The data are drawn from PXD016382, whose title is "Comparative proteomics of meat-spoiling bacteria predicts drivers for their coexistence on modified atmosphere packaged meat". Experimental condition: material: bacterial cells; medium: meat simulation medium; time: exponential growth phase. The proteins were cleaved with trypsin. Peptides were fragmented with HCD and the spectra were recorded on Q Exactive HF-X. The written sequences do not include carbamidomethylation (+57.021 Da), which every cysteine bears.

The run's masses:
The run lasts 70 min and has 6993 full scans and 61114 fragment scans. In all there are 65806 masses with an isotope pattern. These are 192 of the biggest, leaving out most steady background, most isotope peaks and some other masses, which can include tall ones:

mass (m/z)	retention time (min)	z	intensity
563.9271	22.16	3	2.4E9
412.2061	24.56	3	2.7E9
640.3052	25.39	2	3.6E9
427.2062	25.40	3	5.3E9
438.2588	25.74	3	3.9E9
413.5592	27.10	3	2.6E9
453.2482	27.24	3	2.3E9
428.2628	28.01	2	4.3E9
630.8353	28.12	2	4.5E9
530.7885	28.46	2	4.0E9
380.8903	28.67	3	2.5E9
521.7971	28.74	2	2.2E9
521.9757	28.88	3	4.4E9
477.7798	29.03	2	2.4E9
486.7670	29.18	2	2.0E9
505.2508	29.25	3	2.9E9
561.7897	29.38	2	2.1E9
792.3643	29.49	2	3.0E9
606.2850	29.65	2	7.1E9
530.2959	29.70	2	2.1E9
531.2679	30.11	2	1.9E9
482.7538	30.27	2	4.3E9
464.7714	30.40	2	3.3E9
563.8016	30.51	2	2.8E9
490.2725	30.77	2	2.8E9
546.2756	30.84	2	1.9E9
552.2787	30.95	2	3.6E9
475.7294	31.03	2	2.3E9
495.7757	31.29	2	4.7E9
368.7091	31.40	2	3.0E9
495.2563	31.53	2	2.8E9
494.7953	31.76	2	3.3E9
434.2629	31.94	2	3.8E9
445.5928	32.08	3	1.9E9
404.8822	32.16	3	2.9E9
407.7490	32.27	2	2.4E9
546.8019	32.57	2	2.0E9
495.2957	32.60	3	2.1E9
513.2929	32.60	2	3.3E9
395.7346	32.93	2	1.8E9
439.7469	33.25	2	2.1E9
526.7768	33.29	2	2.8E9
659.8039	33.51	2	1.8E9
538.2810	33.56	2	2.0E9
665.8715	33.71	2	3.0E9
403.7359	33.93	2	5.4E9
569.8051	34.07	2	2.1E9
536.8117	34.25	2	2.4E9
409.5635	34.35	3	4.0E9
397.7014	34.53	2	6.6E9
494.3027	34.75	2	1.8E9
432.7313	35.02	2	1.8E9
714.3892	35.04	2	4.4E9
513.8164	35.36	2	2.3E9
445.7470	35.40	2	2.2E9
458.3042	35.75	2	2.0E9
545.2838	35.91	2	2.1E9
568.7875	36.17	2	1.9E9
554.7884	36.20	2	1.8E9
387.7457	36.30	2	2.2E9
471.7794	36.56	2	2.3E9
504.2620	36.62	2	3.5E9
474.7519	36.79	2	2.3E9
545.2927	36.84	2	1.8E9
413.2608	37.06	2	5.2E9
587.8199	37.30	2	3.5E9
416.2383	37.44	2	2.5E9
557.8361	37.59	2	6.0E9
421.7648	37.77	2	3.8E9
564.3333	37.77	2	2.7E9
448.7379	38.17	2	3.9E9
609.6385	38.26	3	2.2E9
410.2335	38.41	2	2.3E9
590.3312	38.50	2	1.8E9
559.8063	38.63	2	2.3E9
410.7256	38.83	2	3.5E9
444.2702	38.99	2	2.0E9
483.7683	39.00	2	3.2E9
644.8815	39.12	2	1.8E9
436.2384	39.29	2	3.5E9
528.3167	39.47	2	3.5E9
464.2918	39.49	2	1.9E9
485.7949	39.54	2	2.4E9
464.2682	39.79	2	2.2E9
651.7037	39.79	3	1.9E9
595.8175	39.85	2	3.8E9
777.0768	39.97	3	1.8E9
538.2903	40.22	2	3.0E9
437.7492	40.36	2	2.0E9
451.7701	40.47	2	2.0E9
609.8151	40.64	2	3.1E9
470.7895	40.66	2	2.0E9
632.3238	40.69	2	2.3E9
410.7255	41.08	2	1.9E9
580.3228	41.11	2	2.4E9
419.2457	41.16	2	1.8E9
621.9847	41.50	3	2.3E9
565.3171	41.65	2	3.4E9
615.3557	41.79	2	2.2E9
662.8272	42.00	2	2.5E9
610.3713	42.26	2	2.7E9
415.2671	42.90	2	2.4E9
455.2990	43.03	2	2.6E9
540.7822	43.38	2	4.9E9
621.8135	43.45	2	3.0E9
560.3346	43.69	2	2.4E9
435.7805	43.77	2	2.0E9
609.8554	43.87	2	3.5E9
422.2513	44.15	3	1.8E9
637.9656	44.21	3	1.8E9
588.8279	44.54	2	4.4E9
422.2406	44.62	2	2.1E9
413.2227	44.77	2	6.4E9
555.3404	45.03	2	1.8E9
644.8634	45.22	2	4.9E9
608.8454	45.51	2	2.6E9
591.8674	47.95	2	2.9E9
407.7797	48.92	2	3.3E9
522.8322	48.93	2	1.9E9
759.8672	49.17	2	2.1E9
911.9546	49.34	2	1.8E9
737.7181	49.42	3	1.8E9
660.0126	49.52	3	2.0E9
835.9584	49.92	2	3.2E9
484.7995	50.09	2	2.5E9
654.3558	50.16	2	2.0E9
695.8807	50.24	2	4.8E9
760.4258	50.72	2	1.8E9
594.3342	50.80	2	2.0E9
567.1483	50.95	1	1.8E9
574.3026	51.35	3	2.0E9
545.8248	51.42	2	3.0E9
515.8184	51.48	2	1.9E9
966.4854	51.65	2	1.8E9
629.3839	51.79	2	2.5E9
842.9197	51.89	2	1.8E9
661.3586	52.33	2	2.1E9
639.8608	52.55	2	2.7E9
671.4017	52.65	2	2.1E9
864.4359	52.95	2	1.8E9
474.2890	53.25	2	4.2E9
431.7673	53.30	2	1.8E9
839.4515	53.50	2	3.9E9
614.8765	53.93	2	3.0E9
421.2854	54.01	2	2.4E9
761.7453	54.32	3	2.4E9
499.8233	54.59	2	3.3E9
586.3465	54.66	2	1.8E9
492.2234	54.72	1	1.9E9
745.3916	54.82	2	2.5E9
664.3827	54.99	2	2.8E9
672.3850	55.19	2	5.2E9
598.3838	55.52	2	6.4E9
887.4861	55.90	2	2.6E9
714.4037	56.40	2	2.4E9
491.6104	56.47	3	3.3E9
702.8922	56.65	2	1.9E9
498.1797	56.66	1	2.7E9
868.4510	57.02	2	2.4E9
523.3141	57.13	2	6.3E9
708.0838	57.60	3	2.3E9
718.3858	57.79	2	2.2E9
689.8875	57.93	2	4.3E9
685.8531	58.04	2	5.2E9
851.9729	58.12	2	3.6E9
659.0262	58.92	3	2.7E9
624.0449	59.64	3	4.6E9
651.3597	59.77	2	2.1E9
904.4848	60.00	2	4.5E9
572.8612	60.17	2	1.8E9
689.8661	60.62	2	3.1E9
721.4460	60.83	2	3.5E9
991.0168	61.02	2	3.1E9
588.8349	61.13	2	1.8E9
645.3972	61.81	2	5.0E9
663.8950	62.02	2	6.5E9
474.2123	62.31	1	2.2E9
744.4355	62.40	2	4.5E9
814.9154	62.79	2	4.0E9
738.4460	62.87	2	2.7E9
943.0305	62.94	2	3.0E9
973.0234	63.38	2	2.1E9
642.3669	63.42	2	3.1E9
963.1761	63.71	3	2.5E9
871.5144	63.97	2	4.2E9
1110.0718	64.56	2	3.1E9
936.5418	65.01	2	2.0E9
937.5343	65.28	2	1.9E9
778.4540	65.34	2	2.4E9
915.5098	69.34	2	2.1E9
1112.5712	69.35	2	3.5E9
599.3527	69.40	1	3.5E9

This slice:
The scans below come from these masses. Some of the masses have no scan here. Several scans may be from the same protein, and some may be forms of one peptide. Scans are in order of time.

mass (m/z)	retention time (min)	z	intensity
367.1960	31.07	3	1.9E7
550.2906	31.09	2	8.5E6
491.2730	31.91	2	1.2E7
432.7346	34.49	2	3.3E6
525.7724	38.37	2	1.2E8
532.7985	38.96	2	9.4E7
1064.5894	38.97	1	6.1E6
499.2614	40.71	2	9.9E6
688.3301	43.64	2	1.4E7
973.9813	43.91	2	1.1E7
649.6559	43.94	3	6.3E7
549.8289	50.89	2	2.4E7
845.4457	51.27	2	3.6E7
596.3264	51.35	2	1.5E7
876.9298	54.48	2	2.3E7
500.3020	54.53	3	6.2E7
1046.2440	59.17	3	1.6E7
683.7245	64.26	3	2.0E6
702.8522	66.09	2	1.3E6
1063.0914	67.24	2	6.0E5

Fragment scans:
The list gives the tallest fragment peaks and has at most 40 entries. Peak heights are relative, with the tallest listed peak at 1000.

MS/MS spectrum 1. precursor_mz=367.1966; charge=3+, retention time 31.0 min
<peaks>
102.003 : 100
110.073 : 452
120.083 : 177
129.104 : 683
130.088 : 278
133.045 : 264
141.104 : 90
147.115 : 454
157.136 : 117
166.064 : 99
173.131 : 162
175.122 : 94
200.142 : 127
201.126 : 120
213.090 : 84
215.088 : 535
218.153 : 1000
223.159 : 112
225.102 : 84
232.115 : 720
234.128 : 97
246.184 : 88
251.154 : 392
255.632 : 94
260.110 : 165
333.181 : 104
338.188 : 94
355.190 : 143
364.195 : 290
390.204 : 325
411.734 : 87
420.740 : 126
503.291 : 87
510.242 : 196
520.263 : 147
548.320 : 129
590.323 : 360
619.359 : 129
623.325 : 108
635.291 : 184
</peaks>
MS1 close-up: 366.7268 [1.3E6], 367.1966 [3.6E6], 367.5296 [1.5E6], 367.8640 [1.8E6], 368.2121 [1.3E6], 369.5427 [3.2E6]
Identified fragments: 147.115 y1 +K, 218.153 y2 +A, 333.181 y3 +D, 390.204 y4 +G, 503.291 y5 +I, 590.323 y6 +S, 364.195 y7^2 +H, 420.740 y8^2 +L, 260.110 b2 +CV, 255.632 b4^2 +LH, 129.104 y1-H2O, 130.088 y1-NH3, 200.142 y2-H2O, 201.126 y2-NH3, 355.190 y7-H2O^2, 411.734 y8-H2O^2, 133.045 a1, 232.115 a2, 223.159 LH-CO internal, 225.102 HS internal, 251.154 LH internal, 338.188 LHS internal, 110.073 imm. H
Shortlist:
1. CVLHSIGDAK | 0.99
Source protein: SorC family transcriptional regulator (CKN69_00540, A0A2R7ZY99)

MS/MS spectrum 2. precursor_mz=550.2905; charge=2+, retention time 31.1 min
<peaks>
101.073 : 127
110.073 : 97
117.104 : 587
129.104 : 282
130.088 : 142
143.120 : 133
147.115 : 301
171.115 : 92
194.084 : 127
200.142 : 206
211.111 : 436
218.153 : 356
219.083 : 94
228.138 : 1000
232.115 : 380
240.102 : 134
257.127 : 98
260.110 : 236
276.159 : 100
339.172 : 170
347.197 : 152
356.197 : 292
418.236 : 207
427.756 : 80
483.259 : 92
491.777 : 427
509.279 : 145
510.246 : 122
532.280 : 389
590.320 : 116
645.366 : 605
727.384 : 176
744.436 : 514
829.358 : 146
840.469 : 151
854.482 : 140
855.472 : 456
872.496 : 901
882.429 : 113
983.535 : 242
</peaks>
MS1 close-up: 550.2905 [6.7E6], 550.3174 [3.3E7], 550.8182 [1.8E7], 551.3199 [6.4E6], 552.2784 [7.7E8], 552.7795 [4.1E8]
The same neutral mass as scan 1, in a different charge state and at about the same time. Recurring here: that scan's b2, y1, y2 and y6.
Identified fragments: 147.115 y1 +K, 218.153 y2 +A, 590.320 y6, 727.384 y7 +H, 840.469 y8 +L, 260.110 b2 +CV, 882.429 b8, 129.104 y1-H2O, 130.088 y1-NH3, 200.142 y2-H2O, 232.115 a2, 110.073 imm. H
Shortlist:
1. CVLHSIGDAK | 0.99
Source protein: SorC family transcriptional regulator (CKN69_00540, A0A2R7ZY99)
Apparently also in the isolation window: VQQVLNAAEK, 2+, precursor 550.32. Ions: 228.138 b2, 276.159 y2, 347.197 y3, 356.197 b3, 418.236 y4, 532.280 y5, 645.366 y6, 744.436 y7, 872.496 y8

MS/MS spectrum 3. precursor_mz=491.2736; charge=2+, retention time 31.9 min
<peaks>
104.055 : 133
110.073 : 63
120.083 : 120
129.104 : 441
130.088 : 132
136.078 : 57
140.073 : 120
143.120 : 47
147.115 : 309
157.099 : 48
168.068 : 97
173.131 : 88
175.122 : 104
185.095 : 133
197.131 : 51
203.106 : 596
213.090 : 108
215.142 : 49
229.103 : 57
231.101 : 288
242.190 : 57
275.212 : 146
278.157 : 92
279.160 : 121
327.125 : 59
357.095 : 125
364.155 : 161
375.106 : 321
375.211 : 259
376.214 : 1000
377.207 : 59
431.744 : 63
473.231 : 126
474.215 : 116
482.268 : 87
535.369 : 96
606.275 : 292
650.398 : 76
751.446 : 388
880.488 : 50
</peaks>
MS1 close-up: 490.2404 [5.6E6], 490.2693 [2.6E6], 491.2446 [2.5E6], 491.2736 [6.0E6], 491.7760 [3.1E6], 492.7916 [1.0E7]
Identified fragments: 147.115 y1 +K, 275.212 y2 +K, 535.369 y4 +FL, 650.398 y5 +D, 751.446 y6 +T, 880.488 y7 +E, 231.101 b2 +TE, 129.104 y1-H2O, 130.088 y1-NH3, 431.744 y7-H2O^2, 213.090 b2-H2O, 203.106 a2, 482.268 parent-H2O^2, 242.190 LK internal, 364.155 TDF internal, 120.083 imm. F
Shortlist:
1. TETDFLKK | 0.99
Source protein: SorC family transcriptional regulator (CKN69_00540, A0A2R7ZY99)

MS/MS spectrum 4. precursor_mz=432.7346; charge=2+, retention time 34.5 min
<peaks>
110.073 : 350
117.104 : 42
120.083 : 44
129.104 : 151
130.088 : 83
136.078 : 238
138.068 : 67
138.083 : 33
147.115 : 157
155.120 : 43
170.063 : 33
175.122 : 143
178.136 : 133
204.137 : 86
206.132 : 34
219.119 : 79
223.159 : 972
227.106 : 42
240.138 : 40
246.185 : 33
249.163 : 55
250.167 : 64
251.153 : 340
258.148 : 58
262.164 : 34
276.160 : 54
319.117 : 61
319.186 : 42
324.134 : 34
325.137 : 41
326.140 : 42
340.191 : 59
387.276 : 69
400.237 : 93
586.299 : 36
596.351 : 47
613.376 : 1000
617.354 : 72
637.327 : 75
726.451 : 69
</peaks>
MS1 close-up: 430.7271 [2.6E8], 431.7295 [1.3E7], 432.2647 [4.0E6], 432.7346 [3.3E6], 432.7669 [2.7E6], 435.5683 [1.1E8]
Identified fragments: 147.115 y1 +K, 637.327 y5, 130.088 y1-NH3
Shortlist:
1. NLM(ox)TELK | 0.35
2. VQFDEVK | 0.20

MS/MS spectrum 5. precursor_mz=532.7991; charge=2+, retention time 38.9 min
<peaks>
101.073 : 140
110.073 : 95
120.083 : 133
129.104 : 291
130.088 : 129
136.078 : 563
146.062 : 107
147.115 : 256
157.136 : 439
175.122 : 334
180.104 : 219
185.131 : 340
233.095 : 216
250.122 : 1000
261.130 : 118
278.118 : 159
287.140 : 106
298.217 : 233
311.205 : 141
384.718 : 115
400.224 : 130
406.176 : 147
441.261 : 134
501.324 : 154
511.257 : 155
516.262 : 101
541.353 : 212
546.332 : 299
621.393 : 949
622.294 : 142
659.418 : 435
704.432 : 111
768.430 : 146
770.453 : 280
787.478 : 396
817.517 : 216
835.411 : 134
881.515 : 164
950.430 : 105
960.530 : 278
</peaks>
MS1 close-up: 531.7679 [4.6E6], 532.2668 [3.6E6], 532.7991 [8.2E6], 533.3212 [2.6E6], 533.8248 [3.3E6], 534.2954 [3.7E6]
Identified fragments: 147.115 y1 +K, 546.332 y5, 659.418 y6 +L, 787.478 y7 +Q, 278.118 b2 +NY, 406.176 b3 +Q, 129.104 y1-H2O, 130.088 y1-NH3, 770.453 y7-NH3, 250.122 a2, 287.140 TNA internal, 400.224 LTNA internal, 101.073 imm. Q, 136.078 imm. Y
Shortlist:
1. NYQLTNAIK | 0.99
Source protein: D-alanine--D-alanyl carrier protein ligase (dltA, A0A7Z8G4I0)

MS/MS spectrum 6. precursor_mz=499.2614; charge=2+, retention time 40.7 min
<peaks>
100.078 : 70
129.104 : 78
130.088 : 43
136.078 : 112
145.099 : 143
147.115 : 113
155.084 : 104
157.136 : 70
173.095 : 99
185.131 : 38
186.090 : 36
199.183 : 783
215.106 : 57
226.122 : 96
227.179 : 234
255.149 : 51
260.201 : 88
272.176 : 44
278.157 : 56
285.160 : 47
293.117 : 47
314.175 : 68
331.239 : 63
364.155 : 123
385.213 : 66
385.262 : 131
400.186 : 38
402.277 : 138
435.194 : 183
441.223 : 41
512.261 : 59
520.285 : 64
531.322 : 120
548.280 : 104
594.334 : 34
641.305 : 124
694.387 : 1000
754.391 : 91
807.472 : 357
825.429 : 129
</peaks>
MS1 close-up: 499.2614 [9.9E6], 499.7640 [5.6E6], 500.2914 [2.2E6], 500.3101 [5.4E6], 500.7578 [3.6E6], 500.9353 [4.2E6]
Identified fragments: 147.115 y1 +K, 278.157 y2 +M, 441.223 y3 +Y, 512.261 y4 +A, 641.305 y5 +E, 754.391 y6 +I, 825.429 y7 +A, 173.095 b2 +AT, 129.104 y1-H2O, 130.088 y1-NH3, 155.084 b2-H2O, 226.122 b3-H2O, 145.099 a2, 314.175 AIE internal, 364.155 EAY internal, 385.213 AIEA internal, 136.078 imm. Y
Shortlist:
1. ATAIEAYMK | 0.99
Source protein: SorC family transcriptional regulator (CKN69_00540, A0A2R7ZY99)

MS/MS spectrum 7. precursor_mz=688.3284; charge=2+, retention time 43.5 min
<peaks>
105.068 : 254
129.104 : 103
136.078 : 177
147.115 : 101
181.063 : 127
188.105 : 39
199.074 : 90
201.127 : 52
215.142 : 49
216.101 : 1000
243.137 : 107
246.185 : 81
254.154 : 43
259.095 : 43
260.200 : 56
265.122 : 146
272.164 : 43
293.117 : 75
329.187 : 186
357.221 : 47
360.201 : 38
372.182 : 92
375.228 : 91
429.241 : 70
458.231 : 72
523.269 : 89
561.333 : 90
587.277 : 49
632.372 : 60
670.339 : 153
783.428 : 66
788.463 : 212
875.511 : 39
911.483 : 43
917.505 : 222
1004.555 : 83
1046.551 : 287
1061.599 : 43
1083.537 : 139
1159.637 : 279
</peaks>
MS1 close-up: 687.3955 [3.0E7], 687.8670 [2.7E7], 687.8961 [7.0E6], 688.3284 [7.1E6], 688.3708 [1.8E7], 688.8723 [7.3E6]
Identified fragments: 360.201 y3 +QGR, 523.269 y4 +Y, 670.339 y5 +F, 783.428 y6 +L, 911.483 y7 +Q, 1083.537 y9 +GD, 293.117 b2 +YE, 265.122 a2, 136.078 imm. Y
Shortlist:
1. YEGDQLFYQGR | 0.99
Source protein: D-alanine--D-alanyl carrier protein ligase (dltA, A0A7Z8G4I0)

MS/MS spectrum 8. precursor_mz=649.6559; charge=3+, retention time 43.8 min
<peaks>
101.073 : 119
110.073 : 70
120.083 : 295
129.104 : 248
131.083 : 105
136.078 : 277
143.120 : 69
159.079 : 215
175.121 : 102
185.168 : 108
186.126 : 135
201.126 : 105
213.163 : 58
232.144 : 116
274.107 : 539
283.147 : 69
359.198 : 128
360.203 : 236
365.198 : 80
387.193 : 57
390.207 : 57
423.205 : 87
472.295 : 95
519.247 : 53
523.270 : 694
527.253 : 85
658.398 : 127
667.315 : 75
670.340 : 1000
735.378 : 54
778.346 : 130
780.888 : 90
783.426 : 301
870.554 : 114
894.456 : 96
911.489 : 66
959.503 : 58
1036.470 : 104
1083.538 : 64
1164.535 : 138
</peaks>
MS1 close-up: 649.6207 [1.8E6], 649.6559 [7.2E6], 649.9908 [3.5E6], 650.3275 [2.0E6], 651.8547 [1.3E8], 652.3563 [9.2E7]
Relative to scan 7, this peptide measures about 571.30 Da heavier. Shared peaks include scan 7's y3, y4, y5, y6, y7 and y9.
Identified fragments: 175.121 y1 +R, 232.144 y2 +G, 360.203 y3 +Q, 523.270 y4 +Y, 670.340 y5 +F, 783.426 y6 +L, 911.489 y7 +Q, 1083.538 y9 +GD, 780.888 y13^2, 159.079 b2 +TG, 274.107 b3 +D, 387.193 b4 +I, 735.378 b7 +GKY, 1036.470 b10 +EGD, 1164.535 b11 +Q, 894.456 y7-NH3, 131.083 a2, 359.198 a4, 186.126 GK internal, 101.073 imm. Q, 120.083 imm. F, 136.078 imm. Y
Shortlist:
1. TGDIGKYEGDQLFYQGR | 0.99
Source protein: D-alanine--D-alanyl carrier protein ligase (dltA, A0A7Z8G4I0)

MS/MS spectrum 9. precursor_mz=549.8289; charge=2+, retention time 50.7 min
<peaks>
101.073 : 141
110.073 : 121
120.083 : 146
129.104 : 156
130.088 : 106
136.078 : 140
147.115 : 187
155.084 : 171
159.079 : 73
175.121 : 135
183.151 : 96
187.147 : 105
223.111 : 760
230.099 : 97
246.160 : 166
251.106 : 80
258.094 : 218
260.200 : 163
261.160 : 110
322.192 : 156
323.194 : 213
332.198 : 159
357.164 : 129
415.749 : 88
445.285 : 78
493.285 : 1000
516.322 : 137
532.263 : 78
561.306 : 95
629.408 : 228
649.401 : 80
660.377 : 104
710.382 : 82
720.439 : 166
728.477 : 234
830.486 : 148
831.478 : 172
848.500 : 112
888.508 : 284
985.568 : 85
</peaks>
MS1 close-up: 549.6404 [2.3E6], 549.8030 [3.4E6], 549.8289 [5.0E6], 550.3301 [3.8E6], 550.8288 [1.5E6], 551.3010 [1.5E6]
Identified fragments: 147.115 y1 +K, 261.160 y3 +GG, 332.198 y4 +A, 445.285 y5 +I, 516.322 y6 +A, 629.408 y7 +L, 728.477 y8 +V, 888.508 y9 +C, 985.568 y10 +P, 493.285 y10^2, 129.104 y1-H2O, 130.088 y1-NH3, 183.151 a2, 357.164 PCV internal
Shortlist:
1. IPCVLAIAGGK | 0.99
Source protein: SorC family transcriptional regulator (CKN69_00540, A0A2R7ZY99)

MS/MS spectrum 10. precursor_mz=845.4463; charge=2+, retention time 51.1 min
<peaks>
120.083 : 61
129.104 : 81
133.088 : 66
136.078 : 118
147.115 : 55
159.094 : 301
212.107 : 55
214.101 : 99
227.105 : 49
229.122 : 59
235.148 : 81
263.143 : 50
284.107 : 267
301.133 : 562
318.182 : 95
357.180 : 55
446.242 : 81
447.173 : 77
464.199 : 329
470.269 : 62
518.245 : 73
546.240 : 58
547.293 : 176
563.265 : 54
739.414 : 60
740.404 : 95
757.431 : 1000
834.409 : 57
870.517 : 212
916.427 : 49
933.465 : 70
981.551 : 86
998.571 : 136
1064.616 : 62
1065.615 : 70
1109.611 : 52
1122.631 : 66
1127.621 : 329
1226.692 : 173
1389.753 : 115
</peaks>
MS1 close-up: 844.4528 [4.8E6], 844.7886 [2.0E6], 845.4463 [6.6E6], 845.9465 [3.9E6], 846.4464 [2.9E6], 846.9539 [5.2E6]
Identified fragments: 147.115 y1 +K, 318.182 y3 +NG, 446.242 y4 +Q, 547.293 y5 +T, 757.431 y7 +PL, 870.517 y8 +L, 998.571 y9 +Q, 1127.621 y10 +E, 1226.692 y11 +V, 1389.753 y12 +Y, 301.133 b2 +WN, 464.199 b3 +Y, 563.265 b4 +V, 933.465 b7 +EQL, 129.104 y1-H2O, 739.414 y7-H2O, 740.404 y7-NH3, 981.551 y9-NH3, 1109.611 y10-H2O, 284.107 b2-NH3, 447.173 b3-NH3, 546.240 b4-NH3, 916.427 b7-NH3, 229.122 VE internal, 235.148 YV-CO internal, 263.143 YV internal, 357.180 VEQ internal, 470.269 VEQL internal, 136.078 imm. Y, 159.094 imm. W
Shortlist:
1. WNYVEQLPLTQNGK | 0.99
Source protein: D-alanine--D-alanyl carrier protein ligase (dltA, A0A7Z8G4I0)

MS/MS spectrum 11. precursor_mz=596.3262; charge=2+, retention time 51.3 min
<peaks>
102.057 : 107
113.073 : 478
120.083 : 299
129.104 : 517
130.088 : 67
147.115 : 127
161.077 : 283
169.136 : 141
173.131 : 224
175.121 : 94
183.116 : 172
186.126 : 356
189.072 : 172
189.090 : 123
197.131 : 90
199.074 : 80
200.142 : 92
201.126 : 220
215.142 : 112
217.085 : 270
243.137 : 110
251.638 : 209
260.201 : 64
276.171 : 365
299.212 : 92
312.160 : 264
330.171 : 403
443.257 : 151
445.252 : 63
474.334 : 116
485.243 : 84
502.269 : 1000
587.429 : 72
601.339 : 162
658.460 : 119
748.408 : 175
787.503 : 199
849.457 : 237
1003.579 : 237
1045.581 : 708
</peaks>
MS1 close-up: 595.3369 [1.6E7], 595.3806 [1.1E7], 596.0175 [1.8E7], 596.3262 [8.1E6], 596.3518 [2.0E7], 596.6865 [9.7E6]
Identified fragments: 147.115 y1 +K, 260.201 y2 +I, 474.334 y4 +TL, 658.460 y6 +AL, 787.503 y7 +E, 1003.579 y9 +SE, 189.072 b2 +GM, 129.104 y1-H2O, 130.088 y1-NH3, 161.077 a2, 102.057 imm. E
Shortlist:
1. GMSEEALTLIK | 0.99
Source protein: SorC family transcriptional regulator (CKN69_00540, A0A2R7ZY99)

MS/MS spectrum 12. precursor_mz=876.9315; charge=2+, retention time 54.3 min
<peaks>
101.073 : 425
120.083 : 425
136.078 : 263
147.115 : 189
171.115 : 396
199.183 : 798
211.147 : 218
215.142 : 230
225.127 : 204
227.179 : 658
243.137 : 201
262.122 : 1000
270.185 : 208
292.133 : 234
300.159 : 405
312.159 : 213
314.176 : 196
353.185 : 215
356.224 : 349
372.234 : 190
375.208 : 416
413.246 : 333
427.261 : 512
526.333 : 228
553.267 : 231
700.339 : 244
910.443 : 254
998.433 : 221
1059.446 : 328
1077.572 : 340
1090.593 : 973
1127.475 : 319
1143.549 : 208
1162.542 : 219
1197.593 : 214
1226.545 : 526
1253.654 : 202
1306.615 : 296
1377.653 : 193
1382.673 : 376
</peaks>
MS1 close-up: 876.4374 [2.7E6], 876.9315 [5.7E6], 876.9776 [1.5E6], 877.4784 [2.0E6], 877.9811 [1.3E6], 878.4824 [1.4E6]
Identified fragments: 147.115 y1 +K, 553.267 y4 +YQD, 700.339 y5 +F, 1143.549 y9, 1306.615 y10 +Y, 1377.653 y11 +A, 262.122 b2 +FN, 375.208 b3 +L, 101.073 imm. Q, 120.083 imm. F, 136.078 imm. Y
Shortlist:
1. FNLAYETNVFYQDK picked at isotope +1 | 0.90
Source protein: Insulinase family protein (CKN69_12495, A0A5F0MDD5)
Apparently also in the isolation window: LIEAVVETDEDLMM(ox)K, 2+, precursor 876.44. Ions: 227.179 b2, 356.224 b3, 427.261 b4, 526.333 b5, 998.433 y8, 1127.475 y9, 1226.545 y10

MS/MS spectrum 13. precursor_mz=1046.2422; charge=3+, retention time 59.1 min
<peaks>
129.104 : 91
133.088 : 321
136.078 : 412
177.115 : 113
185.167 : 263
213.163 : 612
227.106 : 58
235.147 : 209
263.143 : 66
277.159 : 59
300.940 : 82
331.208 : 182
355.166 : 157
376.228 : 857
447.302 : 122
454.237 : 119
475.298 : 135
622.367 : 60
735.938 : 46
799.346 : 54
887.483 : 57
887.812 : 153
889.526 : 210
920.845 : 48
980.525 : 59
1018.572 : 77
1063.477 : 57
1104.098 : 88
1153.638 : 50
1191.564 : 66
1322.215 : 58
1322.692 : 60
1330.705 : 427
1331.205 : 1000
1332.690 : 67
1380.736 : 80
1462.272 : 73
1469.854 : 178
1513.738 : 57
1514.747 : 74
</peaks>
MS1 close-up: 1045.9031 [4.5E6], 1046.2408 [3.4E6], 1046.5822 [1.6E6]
Identified fragments: 622.367 y5, 889.526 y8 +PAV, 1018.572 y9 +E, 1469.854 y13, 1104.098 y19^2, 1153.638 y20^2 +V, 1380.736 y24^2, 1462.272 y25^2 +Y, 213.163 b2 +VL, 376.228 b3 +Y, 475.298 b4 +V, 1331.205 b23^2, 129.104 y1-H2O, 1322.692 b23-NH3^2, 185.167 a2, 447.302 a4, 227.106 PE internal, 235.147 YV-CO internal, 263.143 YV internal, 277.159 LY internal, 355.166 QEP internal, 136.078 imm. Y
Shortlist:
1. VLYVPEQ(deam)VSEETYKPLLQEPAVFNTLK picked at isotope +1 | 0.45
2. VLYVPEQVSEETYKPLLQEPAVFNTLK picked at isotope +2 | 0.45
Source protein: SorC family transcriptional regulator (CKN69_00540, A0A2R7ZY99)

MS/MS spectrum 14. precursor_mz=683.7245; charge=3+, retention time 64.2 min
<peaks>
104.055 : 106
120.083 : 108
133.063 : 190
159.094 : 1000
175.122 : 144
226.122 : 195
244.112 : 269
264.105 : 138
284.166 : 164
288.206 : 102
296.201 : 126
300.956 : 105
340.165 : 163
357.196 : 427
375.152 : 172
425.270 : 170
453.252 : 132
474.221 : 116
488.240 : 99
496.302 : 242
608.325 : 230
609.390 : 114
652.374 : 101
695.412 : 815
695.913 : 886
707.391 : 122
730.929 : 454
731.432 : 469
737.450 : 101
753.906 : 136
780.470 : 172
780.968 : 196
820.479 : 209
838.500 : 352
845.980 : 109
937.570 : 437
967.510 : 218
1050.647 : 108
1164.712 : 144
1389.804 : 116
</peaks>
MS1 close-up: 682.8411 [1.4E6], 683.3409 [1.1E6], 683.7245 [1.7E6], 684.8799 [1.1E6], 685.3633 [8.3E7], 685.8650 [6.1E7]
Identified fragments: 175.122 y1 +R, 288.206 y2 +I, 425.270 y3 +H, 496.302 y4 +A, 609.390 y5 +L, 737.450 y6 +Q, 838.500 y7 +T, 937.570 y8 +V, 1050.647 y9 +I, 1164.712 y10 +N, 1389.804 y12 +PQ, 695.412 y12^2, 730.929 y13^2 +A, 780.470 y14^2 +V, 845.980 y15^2 +M, 357.196 b3 +IGW, 488.240 b4 +M, 820.479 y7-H2O, 226.122 PQ internal, 244.112 GW internal, 340.165 PQN internal, 375.152 GWM internal, 453.252 PQNI internal, 474.221 GWMV internal, 104.055 imm. M, 159.094 imm. W, 695.913 y12^2 iso1, 731.432 y13^2 iso1, 780.968 y14^2 iso1
Shortlist:
1. IGWMVAPQNIVTQLAHIR picked at isotope +2 | 0.99
Source protein: GntR family transcriptional regulator (CKN69_06215, A0A7Z8G4I8)

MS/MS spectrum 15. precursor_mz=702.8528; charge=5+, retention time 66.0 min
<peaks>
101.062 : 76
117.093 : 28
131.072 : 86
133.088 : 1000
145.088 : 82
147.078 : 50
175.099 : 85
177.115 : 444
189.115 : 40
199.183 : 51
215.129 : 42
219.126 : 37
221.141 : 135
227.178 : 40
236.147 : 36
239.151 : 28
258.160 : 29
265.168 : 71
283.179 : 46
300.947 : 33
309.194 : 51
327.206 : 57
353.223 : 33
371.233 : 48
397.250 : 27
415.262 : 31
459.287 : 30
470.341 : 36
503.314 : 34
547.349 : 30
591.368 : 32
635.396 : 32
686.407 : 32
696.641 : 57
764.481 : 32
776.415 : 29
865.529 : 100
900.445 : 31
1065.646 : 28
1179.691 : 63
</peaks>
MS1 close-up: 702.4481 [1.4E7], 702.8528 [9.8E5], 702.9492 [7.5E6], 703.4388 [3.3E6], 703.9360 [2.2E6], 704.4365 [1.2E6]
Identified fragments: -
Shortlist: unassigned

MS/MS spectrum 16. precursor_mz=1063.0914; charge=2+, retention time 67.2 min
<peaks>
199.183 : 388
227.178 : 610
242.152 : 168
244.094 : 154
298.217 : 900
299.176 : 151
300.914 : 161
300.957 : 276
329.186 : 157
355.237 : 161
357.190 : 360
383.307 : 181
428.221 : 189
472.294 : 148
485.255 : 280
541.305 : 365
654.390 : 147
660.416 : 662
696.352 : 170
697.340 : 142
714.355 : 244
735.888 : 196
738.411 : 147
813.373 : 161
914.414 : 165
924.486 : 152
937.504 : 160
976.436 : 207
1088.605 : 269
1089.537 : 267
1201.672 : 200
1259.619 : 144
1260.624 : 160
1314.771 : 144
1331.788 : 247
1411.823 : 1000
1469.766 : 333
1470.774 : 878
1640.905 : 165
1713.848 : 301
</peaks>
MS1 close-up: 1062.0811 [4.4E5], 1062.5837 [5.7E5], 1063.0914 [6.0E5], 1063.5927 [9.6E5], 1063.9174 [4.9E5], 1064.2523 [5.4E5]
Identified fragments: 660.416 y6, 1088.605 y9 +NWQ, 1201.672 y10 +I, 1314.771 y11 +I, 1411.823 y12 +P, 1640.905 y14 +TQ, 357.190 b3 +WGL, 485.255 b4 +Q, 714.355 b6 +TQ, 924.486 b8 +PI, 696.352 b6-H2O, 697.340 b6-NH3
Shortlist:
1. WGLQTQPIINWQPLFGVK | 0.90
Source protein: GntR family transcriptional regulator (CKN69_06215, A0A7Z8G4I8)

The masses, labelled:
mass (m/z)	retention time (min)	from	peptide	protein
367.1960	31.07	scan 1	CVLHSIGDAK	SorC family transcriptional regulator (A0A2R7ZY99)
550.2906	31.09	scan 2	CVLHSIGDAK	SorC family transcriptional regulator (A0A2R7ZY99)
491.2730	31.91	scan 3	TETDFLKK	SorC family transcriptional regulator (A0A2R7ZY99)
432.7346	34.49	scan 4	NLM(ox)TELK (only a guess)	-
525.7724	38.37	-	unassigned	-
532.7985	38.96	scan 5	NYQLTNAIK	dltA
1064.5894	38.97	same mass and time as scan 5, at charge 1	NYQLTNAIK	dltA
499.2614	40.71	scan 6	ATAIEAYMK	SorC family transcriptional regulator (A0A2R7ZY99)
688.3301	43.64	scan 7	YEGDQLFYQGR	dltA
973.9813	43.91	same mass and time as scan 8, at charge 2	TGDIGKYEGDQLFYQGR	dltA
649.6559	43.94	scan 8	TGDIGKYEGDQLFYQGR	dltA
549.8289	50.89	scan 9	IPCVLAIAGGK	SorC family transcriptional regulator (A0A2R7ZY99)
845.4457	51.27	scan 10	WNYVEQLPLTQNGK	dltA
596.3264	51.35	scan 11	GMSEEALTLIK	SorC family transcriptional regulator (A0A2R7ZY99)
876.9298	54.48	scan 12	FNLAYETNVFYQDK picked at isotope +1	Insulinase family protein (A0A5F0MDD5)
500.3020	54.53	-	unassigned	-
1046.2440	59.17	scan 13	VLYVPEQ(deam)VSEETYKPLLQEPAVFNTLK picked at isotope +1 (uncertain)	SorC family transcriptional regulator (A0A2R7ZY99)
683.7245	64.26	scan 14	IGWMVAPQNIVTQLAHIR picked at isotope +2	GntR family transcriptional regulator (A0A7Z8G4I8)
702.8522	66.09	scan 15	unassigned	-
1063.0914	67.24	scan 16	WGLQTQPIINWQPLFGVK	GntR family transcriptional regulator (A0A7Z8G4I8)

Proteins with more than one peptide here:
- Scans 1, 2, 3, 6, 9, 11 and 13: 6 peptides of SorC family transcriptional regulator (CKN69_00540, A0A2R7ZY99). These scans cover residues 54-61, 206-232, 239-248, 255-265, 301-311 and 314-322 of its 346 residues.
- Scans 5, 7, 8 and 10: 4 peptides of D-alanine--D-alanyl carrier protein ligase (dltA, A0A7Z8G4I0). These scans cover residues 385-401, 459-467 and 483-496 of its 508 residues.
- Scans 14 and 16: 2 peptides of GntR family transcriptional regulator (CKN69_06215, A0A7Z8G4I8). These scans cover residues 82-99 and 336-353 of its 465 residues.